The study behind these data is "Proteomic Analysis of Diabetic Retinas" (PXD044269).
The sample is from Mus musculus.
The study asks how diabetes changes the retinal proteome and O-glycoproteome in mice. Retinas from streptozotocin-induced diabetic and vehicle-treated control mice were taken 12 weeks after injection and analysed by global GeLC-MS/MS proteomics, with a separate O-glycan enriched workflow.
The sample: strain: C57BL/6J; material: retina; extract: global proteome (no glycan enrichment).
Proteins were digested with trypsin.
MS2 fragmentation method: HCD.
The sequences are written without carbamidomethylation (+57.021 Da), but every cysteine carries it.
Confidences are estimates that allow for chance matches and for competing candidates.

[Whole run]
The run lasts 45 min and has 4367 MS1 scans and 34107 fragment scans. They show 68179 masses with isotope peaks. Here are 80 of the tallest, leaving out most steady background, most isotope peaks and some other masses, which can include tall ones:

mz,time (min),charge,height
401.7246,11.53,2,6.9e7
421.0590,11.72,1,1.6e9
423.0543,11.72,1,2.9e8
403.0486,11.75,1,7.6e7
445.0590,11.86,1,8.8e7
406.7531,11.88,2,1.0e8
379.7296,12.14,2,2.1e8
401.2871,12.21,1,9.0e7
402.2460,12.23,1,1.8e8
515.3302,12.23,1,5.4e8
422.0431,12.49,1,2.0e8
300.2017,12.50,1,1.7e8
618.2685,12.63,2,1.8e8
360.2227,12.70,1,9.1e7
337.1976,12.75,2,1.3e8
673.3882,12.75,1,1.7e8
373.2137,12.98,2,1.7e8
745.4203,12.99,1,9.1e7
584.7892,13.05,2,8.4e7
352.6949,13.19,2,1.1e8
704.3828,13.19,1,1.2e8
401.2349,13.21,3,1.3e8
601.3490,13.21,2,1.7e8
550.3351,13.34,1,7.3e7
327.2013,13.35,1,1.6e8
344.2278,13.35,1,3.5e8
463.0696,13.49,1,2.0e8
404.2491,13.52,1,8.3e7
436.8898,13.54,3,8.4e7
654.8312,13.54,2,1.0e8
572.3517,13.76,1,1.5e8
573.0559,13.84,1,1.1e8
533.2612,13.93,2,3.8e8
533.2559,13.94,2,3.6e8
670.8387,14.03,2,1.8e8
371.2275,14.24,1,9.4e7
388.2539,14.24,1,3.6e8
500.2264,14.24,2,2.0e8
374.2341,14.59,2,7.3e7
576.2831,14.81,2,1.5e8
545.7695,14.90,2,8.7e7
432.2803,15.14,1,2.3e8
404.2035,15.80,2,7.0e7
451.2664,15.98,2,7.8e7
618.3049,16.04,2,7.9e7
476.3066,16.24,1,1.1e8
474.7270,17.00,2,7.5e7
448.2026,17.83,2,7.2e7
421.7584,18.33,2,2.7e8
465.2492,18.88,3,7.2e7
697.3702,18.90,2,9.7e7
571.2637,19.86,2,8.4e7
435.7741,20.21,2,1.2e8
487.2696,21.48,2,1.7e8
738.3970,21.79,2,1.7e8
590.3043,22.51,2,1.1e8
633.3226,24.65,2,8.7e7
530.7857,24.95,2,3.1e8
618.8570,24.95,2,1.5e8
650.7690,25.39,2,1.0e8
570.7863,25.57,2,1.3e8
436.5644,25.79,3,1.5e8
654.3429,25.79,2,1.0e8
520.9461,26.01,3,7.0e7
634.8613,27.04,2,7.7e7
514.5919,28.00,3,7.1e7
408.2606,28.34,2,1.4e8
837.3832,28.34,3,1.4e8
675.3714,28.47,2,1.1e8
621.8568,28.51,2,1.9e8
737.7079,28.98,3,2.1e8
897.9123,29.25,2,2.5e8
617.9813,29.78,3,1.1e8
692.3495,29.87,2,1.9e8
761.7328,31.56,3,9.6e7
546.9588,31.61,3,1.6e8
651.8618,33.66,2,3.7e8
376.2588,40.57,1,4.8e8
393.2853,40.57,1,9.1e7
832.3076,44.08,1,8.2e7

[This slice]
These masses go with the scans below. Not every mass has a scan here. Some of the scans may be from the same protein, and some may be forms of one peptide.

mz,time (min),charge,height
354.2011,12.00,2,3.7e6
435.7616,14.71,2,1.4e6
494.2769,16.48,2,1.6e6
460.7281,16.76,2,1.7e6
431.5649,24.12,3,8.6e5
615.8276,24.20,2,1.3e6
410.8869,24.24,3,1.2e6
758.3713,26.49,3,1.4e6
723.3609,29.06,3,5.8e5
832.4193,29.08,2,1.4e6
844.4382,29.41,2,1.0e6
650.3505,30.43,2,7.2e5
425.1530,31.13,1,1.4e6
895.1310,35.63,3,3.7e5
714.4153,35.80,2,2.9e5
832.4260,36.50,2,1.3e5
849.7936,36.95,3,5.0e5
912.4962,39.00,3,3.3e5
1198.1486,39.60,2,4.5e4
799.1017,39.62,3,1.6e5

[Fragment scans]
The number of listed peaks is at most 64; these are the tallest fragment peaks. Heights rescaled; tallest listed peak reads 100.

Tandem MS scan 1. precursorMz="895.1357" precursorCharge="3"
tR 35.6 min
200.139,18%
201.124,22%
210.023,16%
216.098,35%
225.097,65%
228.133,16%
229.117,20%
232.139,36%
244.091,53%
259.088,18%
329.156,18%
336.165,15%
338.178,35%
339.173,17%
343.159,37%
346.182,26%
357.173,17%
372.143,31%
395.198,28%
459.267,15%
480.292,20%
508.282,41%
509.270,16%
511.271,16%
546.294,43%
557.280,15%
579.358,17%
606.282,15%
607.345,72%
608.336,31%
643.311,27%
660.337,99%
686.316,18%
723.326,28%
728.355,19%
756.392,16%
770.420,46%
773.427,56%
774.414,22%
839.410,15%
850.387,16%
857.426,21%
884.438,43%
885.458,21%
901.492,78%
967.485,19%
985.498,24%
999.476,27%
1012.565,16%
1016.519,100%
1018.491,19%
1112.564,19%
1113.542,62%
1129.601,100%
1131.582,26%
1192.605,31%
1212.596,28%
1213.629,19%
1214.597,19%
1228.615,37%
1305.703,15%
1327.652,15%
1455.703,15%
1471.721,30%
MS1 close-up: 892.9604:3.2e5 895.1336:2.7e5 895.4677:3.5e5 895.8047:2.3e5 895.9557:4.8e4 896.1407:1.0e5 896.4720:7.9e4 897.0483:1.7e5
Match: SHIGLVYSQQVNEVLDQLNSLNGR
Est. probability: 99%
Peak labels: 232.139 -> y2 | 346.182 -> y3 | 459.267 -> y4 | 546.294 -> y5 | 660.337 -> y6 | 773.427 -> y7 | 901.492 -> y8 | 1016.519 -> y9 | 1129.601 -> y10 | 1471.721 -> y13 | 225.097 -> b2 | 338.178 -> b3 | 395.198 -> b4 | 508.282 -> b5 | 607.345 -> b6 | 770.420 -> b7 | 985.498 -> b9 | 1113.542 -> b10 | 557.280 -> b10²⁺ | 1455.703 -> b13 | 728.355 -> b13²⁺ | 329.156 -> y3-NH3 | 643.311 -> y6-NH3 | 756.392 -> y7-NH3 | 884.438 -> y8-NH3 | 999.476 -> y9-NH3 | 1112.564 -> y10-NH3 | 967.485 -> b9-H2O | 480.292 -> a5 | 579.358 -> a6 | 200.139 -> int(QV-CO) | 216.098 -> int(SQ) | 228.133 -> int(QV) | 229.117 -> int(EV) | 244.091 -> int(NE) | 343.159 -> int(VNE) | 357.173 -> int(LDQ)

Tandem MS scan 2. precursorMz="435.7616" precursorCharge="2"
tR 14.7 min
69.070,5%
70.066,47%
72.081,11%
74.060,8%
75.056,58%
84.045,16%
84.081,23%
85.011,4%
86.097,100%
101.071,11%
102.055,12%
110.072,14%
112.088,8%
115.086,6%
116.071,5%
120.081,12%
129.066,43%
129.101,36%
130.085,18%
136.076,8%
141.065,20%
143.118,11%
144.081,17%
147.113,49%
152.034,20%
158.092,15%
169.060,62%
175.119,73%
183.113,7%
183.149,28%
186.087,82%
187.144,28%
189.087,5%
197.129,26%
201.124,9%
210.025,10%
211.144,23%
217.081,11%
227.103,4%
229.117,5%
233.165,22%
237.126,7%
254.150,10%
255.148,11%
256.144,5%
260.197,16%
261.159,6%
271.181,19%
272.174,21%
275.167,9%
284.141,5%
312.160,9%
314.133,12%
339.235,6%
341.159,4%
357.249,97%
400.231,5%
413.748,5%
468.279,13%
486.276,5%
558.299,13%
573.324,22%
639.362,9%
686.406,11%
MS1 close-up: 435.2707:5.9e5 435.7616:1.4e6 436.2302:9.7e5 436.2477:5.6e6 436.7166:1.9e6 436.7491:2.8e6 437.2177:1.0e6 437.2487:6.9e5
Match: TLDRLPR
Est. probability: 90%
Peak labels: 175.119 -> y1 | 272.174 -> y2 | 271.181 -> y4²⁺ | 486.276 -> b4 | 158.092 -> y1-NH3 | 255.148 -> y2-NH3 | 639.362 -> y5-NH3 | 197.129 -> b2-H2O | 312.160 -> b3-H2O | 74.060 -> a1 | 187.144 -> a2 | 70.066 -> Imm-P | 86.097 -> Imm-L/I | 112.088 -> Imm-R-NH3

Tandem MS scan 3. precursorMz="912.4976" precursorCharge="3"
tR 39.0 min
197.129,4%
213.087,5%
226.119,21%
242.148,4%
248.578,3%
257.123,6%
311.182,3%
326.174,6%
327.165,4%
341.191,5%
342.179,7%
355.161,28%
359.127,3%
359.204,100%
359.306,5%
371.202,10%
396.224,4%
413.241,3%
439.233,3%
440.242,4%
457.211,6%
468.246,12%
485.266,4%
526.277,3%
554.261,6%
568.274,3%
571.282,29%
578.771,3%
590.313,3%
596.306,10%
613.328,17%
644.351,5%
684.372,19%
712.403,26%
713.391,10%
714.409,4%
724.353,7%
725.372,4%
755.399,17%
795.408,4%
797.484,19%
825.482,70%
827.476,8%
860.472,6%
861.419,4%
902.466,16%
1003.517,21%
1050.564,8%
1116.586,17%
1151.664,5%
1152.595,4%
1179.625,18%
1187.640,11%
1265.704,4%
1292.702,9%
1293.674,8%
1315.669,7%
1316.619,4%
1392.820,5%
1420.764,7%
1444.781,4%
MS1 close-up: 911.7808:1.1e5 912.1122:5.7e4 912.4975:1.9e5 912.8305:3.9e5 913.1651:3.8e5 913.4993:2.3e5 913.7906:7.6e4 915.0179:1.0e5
Match: RVDIEVLPQELQQALTFALPDPSR
Est. probability: 99%
Peak labels: 359.204 -> y3 | 571.282 -> y5 | 684.372 -> y6 | 755.399 -> y7 | 902.466 -> y8 | 1003.517 -> y9 | 1116.586 -> y10 | 1187.640 -> y11 | 371.202 -> b3 | 613.328 -> b5 | 712.403 -> b6 | 825.482 -> b7 | 413.241 -> b7²⁺ | 1179.625 -> b10 | 590.313 -> b10²⁺ | 1292.702 -> b11 | 1420.764 -> b12 | 341.191 -> y3-H2O | 342.179 -> y3-NH3 | 457.211 -> y4-NH3 | 554.261 -> y5-NH3 | 713.391 -> y13-H2O²⁺ | 596.306 -> b5-NH3 | 797.484 -> a7 | 213.087 -> int(PD) | 226.119 -> int(PQ) | 242.148 -> int(LQ) | 257.123 -> int(QQ) | 355.161 -> int(PQE) | 468.246 -> int(LPQE)

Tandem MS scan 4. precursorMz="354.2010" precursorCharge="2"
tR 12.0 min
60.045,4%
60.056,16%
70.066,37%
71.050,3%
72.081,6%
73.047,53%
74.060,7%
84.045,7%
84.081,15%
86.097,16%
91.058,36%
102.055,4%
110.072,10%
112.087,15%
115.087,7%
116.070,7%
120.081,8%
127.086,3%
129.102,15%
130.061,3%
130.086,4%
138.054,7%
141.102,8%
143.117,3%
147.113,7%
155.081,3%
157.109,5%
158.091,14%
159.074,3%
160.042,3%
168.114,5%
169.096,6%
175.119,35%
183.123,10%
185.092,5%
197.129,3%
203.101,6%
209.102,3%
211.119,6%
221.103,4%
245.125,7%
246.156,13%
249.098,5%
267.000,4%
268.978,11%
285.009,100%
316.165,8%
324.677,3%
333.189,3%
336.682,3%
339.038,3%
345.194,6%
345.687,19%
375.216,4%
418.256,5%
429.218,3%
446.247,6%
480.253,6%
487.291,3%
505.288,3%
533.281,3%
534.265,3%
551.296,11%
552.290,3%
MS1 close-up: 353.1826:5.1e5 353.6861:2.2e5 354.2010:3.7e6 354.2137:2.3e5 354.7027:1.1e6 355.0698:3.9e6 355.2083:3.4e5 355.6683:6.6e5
Match: no peptide assigned

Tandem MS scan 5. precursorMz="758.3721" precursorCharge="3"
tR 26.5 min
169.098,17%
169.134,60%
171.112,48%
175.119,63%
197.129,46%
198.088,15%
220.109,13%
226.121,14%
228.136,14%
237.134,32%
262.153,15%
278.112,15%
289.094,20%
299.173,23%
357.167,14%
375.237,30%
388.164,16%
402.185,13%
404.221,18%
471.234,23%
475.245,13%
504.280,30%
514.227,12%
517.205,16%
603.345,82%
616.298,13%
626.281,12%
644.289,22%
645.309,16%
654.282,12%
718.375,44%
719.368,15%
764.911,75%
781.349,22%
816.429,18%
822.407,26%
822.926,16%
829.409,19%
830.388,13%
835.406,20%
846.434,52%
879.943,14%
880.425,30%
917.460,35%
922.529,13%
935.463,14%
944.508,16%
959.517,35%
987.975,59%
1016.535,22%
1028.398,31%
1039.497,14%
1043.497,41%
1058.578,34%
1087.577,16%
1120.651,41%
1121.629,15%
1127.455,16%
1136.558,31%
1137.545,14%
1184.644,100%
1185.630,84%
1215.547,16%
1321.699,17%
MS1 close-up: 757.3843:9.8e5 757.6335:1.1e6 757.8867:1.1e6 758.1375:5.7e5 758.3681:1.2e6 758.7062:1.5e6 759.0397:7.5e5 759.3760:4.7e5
Match: AVQSEDDARQDVIQDVEISR
Est. probability: 99%
Peak labels: 175.119 -> y1 | 262.153 -> y2 | 375.237 -> y3 | 504.280 -> y4 | 603.345 -> y5 | 718.375 -> y6 | 846.434 -> y7 | 959.517 -> y8 | 1058.578 -> y9 | 764.911 -> y13²⁺ | 822.407 -> y14²⁺ | 879.943 -> y15²⁺ | 987.975 -> y17²⁺ | 171.112 -> b2 | 299.173 -> b3 | 1215.547 -> b11 | 829.409 -> y7-NH3 | 935.463 -> y16-H2O²⁺ | 1043.497 -> y18-NH3²⁺ | 228.136 -> int(VQ) | 471.234 -> int(DARQ)
Likely interfering peptide: VHKEDDGVPVICQVEHPAVTGNLQTQR, charge 4, m/z 757.38; its peaks: 237.134 -> b2 | 781.349 -> b7 | 816.429 -> y7 | 1184.644 -> y11 | 1321.699 -> y12

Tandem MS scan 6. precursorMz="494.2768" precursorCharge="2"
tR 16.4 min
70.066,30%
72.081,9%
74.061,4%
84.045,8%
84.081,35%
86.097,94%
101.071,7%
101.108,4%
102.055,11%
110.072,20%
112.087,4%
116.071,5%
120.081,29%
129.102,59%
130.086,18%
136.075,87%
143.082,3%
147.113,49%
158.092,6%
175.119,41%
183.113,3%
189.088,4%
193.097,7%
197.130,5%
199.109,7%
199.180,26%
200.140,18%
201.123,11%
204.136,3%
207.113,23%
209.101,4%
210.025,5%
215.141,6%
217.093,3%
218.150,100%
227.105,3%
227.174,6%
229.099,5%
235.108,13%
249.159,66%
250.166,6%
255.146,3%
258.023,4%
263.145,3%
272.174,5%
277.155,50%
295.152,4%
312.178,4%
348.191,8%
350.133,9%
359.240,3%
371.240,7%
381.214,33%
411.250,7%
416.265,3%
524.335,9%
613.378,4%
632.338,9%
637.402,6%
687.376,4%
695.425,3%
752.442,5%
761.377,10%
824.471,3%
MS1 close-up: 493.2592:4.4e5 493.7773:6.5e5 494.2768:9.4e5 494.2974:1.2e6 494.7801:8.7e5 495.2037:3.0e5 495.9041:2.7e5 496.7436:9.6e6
Match: YADIIVHR with an M+1 precursor
Est. probability: 80%
Also possible: LLESEQLR [15%]
More than one peptide fits the precursor and some of the fragments.
Peak labels, taking the likeliest candidate: 175.119 -> y1 | 312.178 -> y2 | 411.250 -> y3 | 524.335 -> y4 | 752.442 -> y6 | 235.108 -> b2 | 350.133 -> b3 | 158.092 -> y1-NH3 | 295.152 -> y2-NH3 | 217.093 -> b2-H2O | 207.113 -> a2 | 72.081 -> Imm-V | 86.097 -> Imm-L/I | 110.072 -> Imm-H | 112.087 -> Imm-R-NH3 | 136.075 -> Imm-Y

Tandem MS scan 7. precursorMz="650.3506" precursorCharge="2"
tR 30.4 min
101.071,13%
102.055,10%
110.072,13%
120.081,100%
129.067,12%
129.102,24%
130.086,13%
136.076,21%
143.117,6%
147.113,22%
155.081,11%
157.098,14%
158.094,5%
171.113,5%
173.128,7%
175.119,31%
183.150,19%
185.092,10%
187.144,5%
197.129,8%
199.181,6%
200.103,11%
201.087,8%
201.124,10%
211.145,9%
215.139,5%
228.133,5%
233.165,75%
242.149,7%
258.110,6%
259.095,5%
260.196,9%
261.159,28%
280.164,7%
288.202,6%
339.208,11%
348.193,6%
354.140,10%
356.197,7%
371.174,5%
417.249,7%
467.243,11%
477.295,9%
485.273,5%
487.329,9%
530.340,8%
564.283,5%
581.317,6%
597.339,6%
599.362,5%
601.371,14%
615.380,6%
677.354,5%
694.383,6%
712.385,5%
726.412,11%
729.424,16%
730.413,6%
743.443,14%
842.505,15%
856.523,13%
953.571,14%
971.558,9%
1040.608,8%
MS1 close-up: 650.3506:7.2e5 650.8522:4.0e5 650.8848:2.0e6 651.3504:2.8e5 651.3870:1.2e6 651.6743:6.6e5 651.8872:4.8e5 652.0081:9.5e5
Match: AGAEELQALLER
Est. probability: 99%
Peak labels: 175.119 -> y1 | 417.249 -> y3 | 530.340 -> y4 | 601.371 -> y5 | 729.424 -> y6 | 842.505 -> y7 | 971.558 -> y8 | 129.067 -> b2 | 200.103 -> b3 | 158.094 -> y1-NH3 | 712.385 -> y6-NH3 | 101.071 -> a2 | 102.055 -> Imm-E

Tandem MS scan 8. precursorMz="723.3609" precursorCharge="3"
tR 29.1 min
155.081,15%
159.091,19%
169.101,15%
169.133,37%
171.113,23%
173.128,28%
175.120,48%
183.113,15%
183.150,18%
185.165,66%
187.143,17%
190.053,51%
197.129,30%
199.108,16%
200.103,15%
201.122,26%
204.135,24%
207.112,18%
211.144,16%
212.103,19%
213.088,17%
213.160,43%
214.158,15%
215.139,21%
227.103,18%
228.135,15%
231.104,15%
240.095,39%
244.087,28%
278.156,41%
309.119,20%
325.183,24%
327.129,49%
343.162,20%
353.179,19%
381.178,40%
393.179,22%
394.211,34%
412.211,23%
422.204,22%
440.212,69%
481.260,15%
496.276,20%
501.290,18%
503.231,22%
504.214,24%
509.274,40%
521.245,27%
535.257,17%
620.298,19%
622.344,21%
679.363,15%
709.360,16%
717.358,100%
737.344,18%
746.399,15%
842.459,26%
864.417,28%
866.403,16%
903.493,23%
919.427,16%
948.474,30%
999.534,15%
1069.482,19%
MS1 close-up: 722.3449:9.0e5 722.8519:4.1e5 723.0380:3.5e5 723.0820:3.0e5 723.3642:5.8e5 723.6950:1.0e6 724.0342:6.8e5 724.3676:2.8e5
Match: (pyro)-QQSIKPGPELGGEFPVQDMK
Est. probability: 99%
Peak labels: 278.156 -> y2 | 393.179 -> y3 | 521.245 -> y4 | 620.298 -> y5 | 717.358 -> y6 | 864.417 -> y7 | 240.095 -> b2 | 327.129 -> b3 | 440.212 -> b4 | 948.474 -> b9 | 503.231 -> y4-H2O | 504.214 -> y4-NH3 | 309.119 -> b3-H2O | 422.204 -> b4-H2O | 353.179 -> b7-NH3²⁺ | 212.103 -> a2 | 228.135 -> int(LGG) | 325.183 -> int(PVQ) | 343.162 -> int(VQD) | 381.178 -> int(PGPE)

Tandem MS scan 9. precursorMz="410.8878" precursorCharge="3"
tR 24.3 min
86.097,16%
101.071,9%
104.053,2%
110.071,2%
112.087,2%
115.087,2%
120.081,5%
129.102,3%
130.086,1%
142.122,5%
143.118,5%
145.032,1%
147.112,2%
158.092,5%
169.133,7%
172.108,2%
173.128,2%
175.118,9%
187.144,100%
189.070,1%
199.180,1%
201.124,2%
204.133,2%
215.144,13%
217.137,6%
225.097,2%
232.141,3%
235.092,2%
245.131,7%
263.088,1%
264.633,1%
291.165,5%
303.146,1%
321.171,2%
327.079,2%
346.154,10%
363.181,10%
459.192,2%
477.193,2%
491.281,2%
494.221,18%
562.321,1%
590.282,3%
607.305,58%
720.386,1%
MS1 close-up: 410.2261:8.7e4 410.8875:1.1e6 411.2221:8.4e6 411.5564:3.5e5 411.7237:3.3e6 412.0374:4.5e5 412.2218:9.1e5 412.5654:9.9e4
Match: FSHSPLASLSGK
Est. probability: 90%
Peak labels: 147.112 -> y1 | 204.133 -> y2 | 291.165 -> y3 | 491.281 -> y5 | 562.321 -> y6 | 459.192 -> b4 | 129.102 -> y1-H2O | 130.086 -> y1-NH3 | 86.097 -> Imm-L/I | 110.071 -> Imm-H | 120.081 -> Imm-F

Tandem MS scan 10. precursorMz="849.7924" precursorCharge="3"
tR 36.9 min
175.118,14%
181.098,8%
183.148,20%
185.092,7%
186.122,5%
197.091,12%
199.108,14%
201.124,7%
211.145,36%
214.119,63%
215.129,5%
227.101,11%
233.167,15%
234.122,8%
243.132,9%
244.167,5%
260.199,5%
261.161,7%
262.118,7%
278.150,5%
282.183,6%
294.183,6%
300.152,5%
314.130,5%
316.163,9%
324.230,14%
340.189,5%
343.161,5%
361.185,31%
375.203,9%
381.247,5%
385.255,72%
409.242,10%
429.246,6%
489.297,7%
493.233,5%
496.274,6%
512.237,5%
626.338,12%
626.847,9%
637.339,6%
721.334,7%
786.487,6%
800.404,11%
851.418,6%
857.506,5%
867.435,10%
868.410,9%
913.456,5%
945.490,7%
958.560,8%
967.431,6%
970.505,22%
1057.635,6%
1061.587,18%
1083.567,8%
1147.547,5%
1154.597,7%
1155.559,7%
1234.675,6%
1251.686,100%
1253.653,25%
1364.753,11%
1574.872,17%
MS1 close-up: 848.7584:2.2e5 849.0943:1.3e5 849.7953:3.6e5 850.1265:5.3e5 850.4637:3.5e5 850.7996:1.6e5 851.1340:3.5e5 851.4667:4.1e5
Match: VNFLEGDPTPLLPALGLYHDPLR
Est. probability: 90%
Peak labels: 175.118 -> y1 | 385.255 -> y3 | 637.339 -> y5 | 800.404 -> y6 | 970.505 -> y8 | 1083.567 -> y9 | 1251.686 -> y11 | 626.338 -> y11²⁺ | 1364.753 -> y12 | 1574.872 -> y14 | 214.119 -> b2 | 361.185 -> b3 | 1234.675 -> y11-NH3 | 197.091 -> b2-NH3 | 186.122 -> a2 | 181.098 -> int(PT-H2O) | 183.148 -> int(PL-CO) | 199.108 -> int(PT) | 211.145 -> int(PL) | 234.122 -> int(NF-CO) | 243.132 -> int(LE) | 262.118 -> int(NF) | 300.152 -> int(LEG) | 375.203 -> int(NFL) | 409.242 -> int(PTPL)

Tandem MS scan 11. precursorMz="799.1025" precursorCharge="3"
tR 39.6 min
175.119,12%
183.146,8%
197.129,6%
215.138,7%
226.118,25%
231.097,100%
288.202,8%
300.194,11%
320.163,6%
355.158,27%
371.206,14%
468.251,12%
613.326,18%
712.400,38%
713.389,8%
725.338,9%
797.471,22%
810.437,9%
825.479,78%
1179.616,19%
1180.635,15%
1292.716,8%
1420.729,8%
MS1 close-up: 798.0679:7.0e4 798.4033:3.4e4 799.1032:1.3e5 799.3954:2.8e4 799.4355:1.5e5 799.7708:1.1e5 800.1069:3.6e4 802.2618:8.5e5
Relative to scan 3, the neutral mass is about 340.19 Da lighter. Shared peaks include scan 3's b3, b5, b6, b7, b10 and b11. Shifted by that mass: scan 3's y5 to 231.097 (y2 here).
Match: RVDIEVLPQELQQALTFALPD
Est. probability: 90%
Peak labels: 231.097 -> y2 | 371.206 -> b3 | 613.326 -> b5 | 712.400 -> b6 | 825.479 -> b7 | 1179.616 -> b10 | 1292.716 -> b11 | 810.437 -> b14²⁺ | 197.129 -> int(LT-H2O) | 215.138 -> int(LT) | 226.118 -> int(PQ) | 355.158 -> int(PQE)

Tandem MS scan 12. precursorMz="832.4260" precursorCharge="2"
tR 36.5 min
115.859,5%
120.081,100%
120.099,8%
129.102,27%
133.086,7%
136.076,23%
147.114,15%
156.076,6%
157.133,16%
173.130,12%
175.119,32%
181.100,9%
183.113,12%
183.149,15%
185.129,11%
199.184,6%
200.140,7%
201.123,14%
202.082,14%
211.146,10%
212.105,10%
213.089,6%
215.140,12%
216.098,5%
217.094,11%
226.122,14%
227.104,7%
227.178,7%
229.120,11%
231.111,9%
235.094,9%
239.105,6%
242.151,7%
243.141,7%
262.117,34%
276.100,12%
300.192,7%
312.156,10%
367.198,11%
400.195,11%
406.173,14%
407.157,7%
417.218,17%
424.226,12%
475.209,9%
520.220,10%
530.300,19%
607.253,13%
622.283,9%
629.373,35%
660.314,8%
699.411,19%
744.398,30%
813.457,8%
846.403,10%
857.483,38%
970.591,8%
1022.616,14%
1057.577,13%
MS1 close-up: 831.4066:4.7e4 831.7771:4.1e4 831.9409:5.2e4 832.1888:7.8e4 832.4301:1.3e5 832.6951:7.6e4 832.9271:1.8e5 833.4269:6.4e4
Match: (pyro)-QFFNSSIIDVLNQR
Est. probability: 99%
Peak labels: 175.119 -> y1 | 417.218 -> y3 | 530.300 -> y4 | 629.373 -> y5 | 744.398 -> y6 | 857.483 -> y7 | 406.173 -> b3 | 520.220 -> b4 | 607.253 -> b5 | 400.195 -> y3-NH3 | 231.111 -> a2 | 120.081 -> Imm-F

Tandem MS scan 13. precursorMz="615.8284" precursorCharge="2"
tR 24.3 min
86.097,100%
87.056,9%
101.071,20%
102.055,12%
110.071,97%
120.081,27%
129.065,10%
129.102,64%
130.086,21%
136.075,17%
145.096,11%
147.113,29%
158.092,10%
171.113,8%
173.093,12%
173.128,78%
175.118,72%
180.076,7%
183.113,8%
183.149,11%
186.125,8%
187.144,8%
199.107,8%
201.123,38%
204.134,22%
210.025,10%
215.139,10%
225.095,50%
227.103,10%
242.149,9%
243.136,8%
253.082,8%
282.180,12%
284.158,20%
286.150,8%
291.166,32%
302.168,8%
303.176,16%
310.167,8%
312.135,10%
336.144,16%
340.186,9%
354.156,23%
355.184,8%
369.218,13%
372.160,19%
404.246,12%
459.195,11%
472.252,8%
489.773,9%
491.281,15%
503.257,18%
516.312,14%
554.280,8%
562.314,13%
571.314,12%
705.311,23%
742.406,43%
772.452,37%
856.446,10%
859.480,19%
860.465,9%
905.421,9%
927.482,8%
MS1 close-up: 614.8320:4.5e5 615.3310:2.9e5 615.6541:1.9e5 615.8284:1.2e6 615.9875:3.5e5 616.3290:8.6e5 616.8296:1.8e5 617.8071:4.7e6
The same neutral mass as scan 9, at another charge and at about the same time. Shared peaks include scan 9's b4, y1, y2, y3, y5 and y6.
Match: FSHSPLASLSGK
Est. probability: 99%
Peak labels: 147.113 -> y1 | 204.134 -> y2 | 291.166 -> y3 | 404.246 -> y4 | 491.281 -> y5 | 562.314 -> y6 | 772.452 -> y8 | 859.480 -> y9 | 372.160 -> b3 | 459.195 -> b4 | 129.102 -> y1-H2O | 130.086 -> y1-NH3 | 489.773 -> y10-H2O²⁺ | 354.156 -> b3-H2O | 282.180 -> int(PLA) | 86.097 -> Imm-L/I | 110.071 -> Imm-H | 120.081 -> Imm-F
Likely interfering peptide: KQISNLQQSISDAEQR, charge 3, m/z 615.65; its peaks: 175.118 -> y1 | 303.176 -> y2 | 503.257 -> y4 | 571.314 -> b5 | 705.311 -> y6 | 905.421 -> y8

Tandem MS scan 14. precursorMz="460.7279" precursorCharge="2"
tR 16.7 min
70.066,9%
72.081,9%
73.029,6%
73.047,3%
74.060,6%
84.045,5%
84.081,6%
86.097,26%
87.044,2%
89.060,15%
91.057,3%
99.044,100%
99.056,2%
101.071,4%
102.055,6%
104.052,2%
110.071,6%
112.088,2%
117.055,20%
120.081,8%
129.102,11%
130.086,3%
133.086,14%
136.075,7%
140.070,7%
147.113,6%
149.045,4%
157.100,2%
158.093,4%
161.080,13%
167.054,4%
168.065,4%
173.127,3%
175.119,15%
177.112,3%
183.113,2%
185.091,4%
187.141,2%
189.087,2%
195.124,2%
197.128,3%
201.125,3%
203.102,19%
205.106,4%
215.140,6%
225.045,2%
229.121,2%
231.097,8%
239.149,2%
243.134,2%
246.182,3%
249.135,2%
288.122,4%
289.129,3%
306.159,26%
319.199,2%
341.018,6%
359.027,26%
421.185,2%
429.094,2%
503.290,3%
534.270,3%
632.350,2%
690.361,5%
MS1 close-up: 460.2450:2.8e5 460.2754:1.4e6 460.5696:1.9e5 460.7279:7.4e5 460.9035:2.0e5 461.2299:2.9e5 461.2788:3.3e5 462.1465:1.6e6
Match: TEGVIDMR
Est. probability: 99%
Peak labels: 175.119 -> y1 | 306.159 -> y2 | 421.185 -> y3 | 534.270 -> y4 | 690.361 -> y6 | 231.097 -> b2 | 288.122 -> b3 | 158.093 -> y1-NH3 | 289.129 -> y2-NH3 | 74.060 -> a1 | 203.102 -> a2 | 72.081 -> Imm-V | 84.045 -> Imm-E-H2O | 86.097 -> Imm-L/I | 102.055 -> Imm-E | 104.052 -> Imm-M | 112.088 -> Imm-R-NH3

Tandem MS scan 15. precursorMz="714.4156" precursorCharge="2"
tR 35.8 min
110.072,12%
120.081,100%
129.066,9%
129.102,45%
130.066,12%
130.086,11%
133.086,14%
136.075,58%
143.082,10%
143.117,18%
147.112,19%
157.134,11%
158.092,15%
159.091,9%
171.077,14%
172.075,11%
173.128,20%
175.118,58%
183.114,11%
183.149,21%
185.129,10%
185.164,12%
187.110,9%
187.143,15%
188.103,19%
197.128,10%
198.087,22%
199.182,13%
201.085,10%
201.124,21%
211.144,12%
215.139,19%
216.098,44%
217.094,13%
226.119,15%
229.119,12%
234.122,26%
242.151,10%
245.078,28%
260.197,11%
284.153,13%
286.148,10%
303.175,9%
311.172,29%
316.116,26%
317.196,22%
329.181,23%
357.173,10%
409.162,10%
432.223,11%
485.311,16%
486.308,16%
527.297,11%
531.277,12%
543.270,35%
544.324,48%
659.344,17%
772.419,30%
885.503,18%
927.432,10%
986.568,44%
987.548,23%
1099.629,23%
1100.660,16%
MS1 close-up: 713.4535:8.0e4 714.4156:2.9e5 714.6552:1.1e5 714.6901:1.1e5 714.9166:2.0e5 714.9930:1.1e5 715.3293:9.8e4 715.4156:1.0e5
Match: NTLLTILDQLQR
Est. probability: 99%
Peak labels: 175.118 -> y1 | 303.175 -> y2 | 544.324 -> y4 | 659.344 -> y5 | 772.419 -> y6 | 885.503 -> y7 | 986.568 -> y8 | 1099.629 -> y9 | 216.098 -> b2 | 329.181 -> b3 | 158.092 -> y1-NH3 | 286.148 -> y2-NH3 | 527.297 -> y4-NH3 | 198.087 -> b2-H2O | 311.172 -> b3-H2O | 188.103 -> a2 | 357.173 -> int(LDQ)

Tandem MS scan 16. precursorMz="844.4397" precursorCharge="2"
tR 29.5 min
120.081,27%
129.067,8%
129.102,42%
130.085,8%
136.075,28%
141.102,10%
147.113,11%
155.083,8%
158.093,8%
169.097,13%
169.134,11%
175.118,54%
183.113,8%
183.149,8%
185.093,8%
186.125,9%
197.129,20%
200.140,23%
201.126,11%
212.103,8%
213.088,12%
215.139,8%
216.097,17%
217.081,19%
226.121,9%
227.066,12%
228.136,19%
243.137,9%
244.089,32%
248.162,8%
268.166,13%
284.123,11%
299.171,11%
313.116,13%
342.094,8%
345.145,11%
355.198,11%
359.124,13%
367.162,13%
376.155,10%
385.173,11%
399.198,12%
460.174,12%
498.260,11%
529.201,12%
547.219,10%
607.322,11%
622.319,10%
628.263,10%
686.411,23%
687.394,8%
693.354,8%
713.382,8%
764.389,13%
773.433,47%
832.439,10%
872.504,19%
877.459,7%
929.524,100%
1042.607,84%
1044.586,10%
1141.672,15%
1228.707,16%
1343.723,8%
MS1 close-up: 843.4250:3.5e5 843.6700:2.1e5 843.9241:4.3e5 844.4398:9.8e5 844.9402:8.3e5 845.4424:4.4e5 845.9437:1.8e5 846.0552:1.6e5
Match: TDQDSVIGVSPAVMIR
Est. probability: 99%
Peak labels: 175.118 -> y1 | 686.411 -> y6 | 773.433 -> y7 | 872.504 -> y8 | 929.524 -> y9 | 1042.607 -> y10 | 1141.672 -> y11 | 1228.707 -> y12 | 1343.723 -> y13 | 217.081 -> b2 | 345.145 -> b3 | 460.174 -> b4 | 158.093 -> y1-NH3 | 628.263 -> b6-H2O | 141.102 -> int(PA-CO) | 169.097 -> int(PA) | 185.093 -> int(SP) | 268.166 -> int(PAV) | 355.198 -> int(VSPA)

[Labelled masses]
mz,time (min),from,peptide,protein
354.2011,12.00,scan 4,no label,-
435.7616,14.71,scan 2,TLDRLPR,Kcnb1 (or a close relative)
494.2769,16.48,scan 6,YADIIVHR with an M+1 precursor (uncertain),-
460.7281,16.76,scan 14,TEGVIDMR,Kcnb1
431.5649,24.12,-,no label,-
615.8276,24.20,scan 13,FSHSPLASLSGK,Kcnb1
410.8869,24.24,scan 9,FSHSPLASLSGK,Kcnb1
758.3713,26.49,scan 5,AVQSEDDARQDVIQDVEISR,Madd
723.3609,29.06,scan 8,(pyro)-QQSIKPGPELGGEFPVQDMK,Madd
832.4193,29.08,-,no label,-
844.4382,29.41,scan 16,TDQDSVIGVSPAVMIR,Madd
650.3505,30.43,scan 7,AGAEELQALLER,Ubr3
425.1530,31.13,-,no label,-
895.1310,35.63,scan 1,SHIGLVYSQQVNEVLDQLNSLNGR,Madd
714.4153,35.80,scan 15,NTLLTILDQLQR,Dync2h1
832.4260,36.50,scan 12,(pyro)-QFFNSSIIDVLNQR,Dync2h1
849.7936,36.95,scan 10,VNFLEGDPTPLLPALGLYHDPLR,Kcnb1
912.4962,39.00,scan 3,RVDIEVLPQELQQALTFALPDPSR,Madd
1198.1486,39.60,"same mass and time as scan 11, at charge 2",RVDIEVLPQELQQALTFALPD,Madd
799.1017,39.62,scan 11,RVDIEVLPQELQQALTFALPD,Madd

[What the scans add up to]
- Scans 1, 3, 5, 8, 11 and 16: 6 peptides of MAP kinase-activating death domain protein (Madd, Q80U28). These scans cover residues 265-288, 985-1004, 1173-1188, 1399-1422 and 1529-1548 of its 1577 residues.
- Scans 2, 9, 10, 13 and 14: 4 peptides of Potassium voltage-gated channel subfamily B member 1 (Kcnb1, Q03717). These scans cover residues 48-54, 576-583, 604-615 and 673-695 of its 857 residues. 1 of the peptides could also come from a close relative.
- Scans 12 and 15: 2 peptides of Cytoplasmic dynein 2 heavy chain 1 (Dync2h1, Q45VK7). These scans cover residues 1399-1410 and 3945-3958 of its 4306 residues.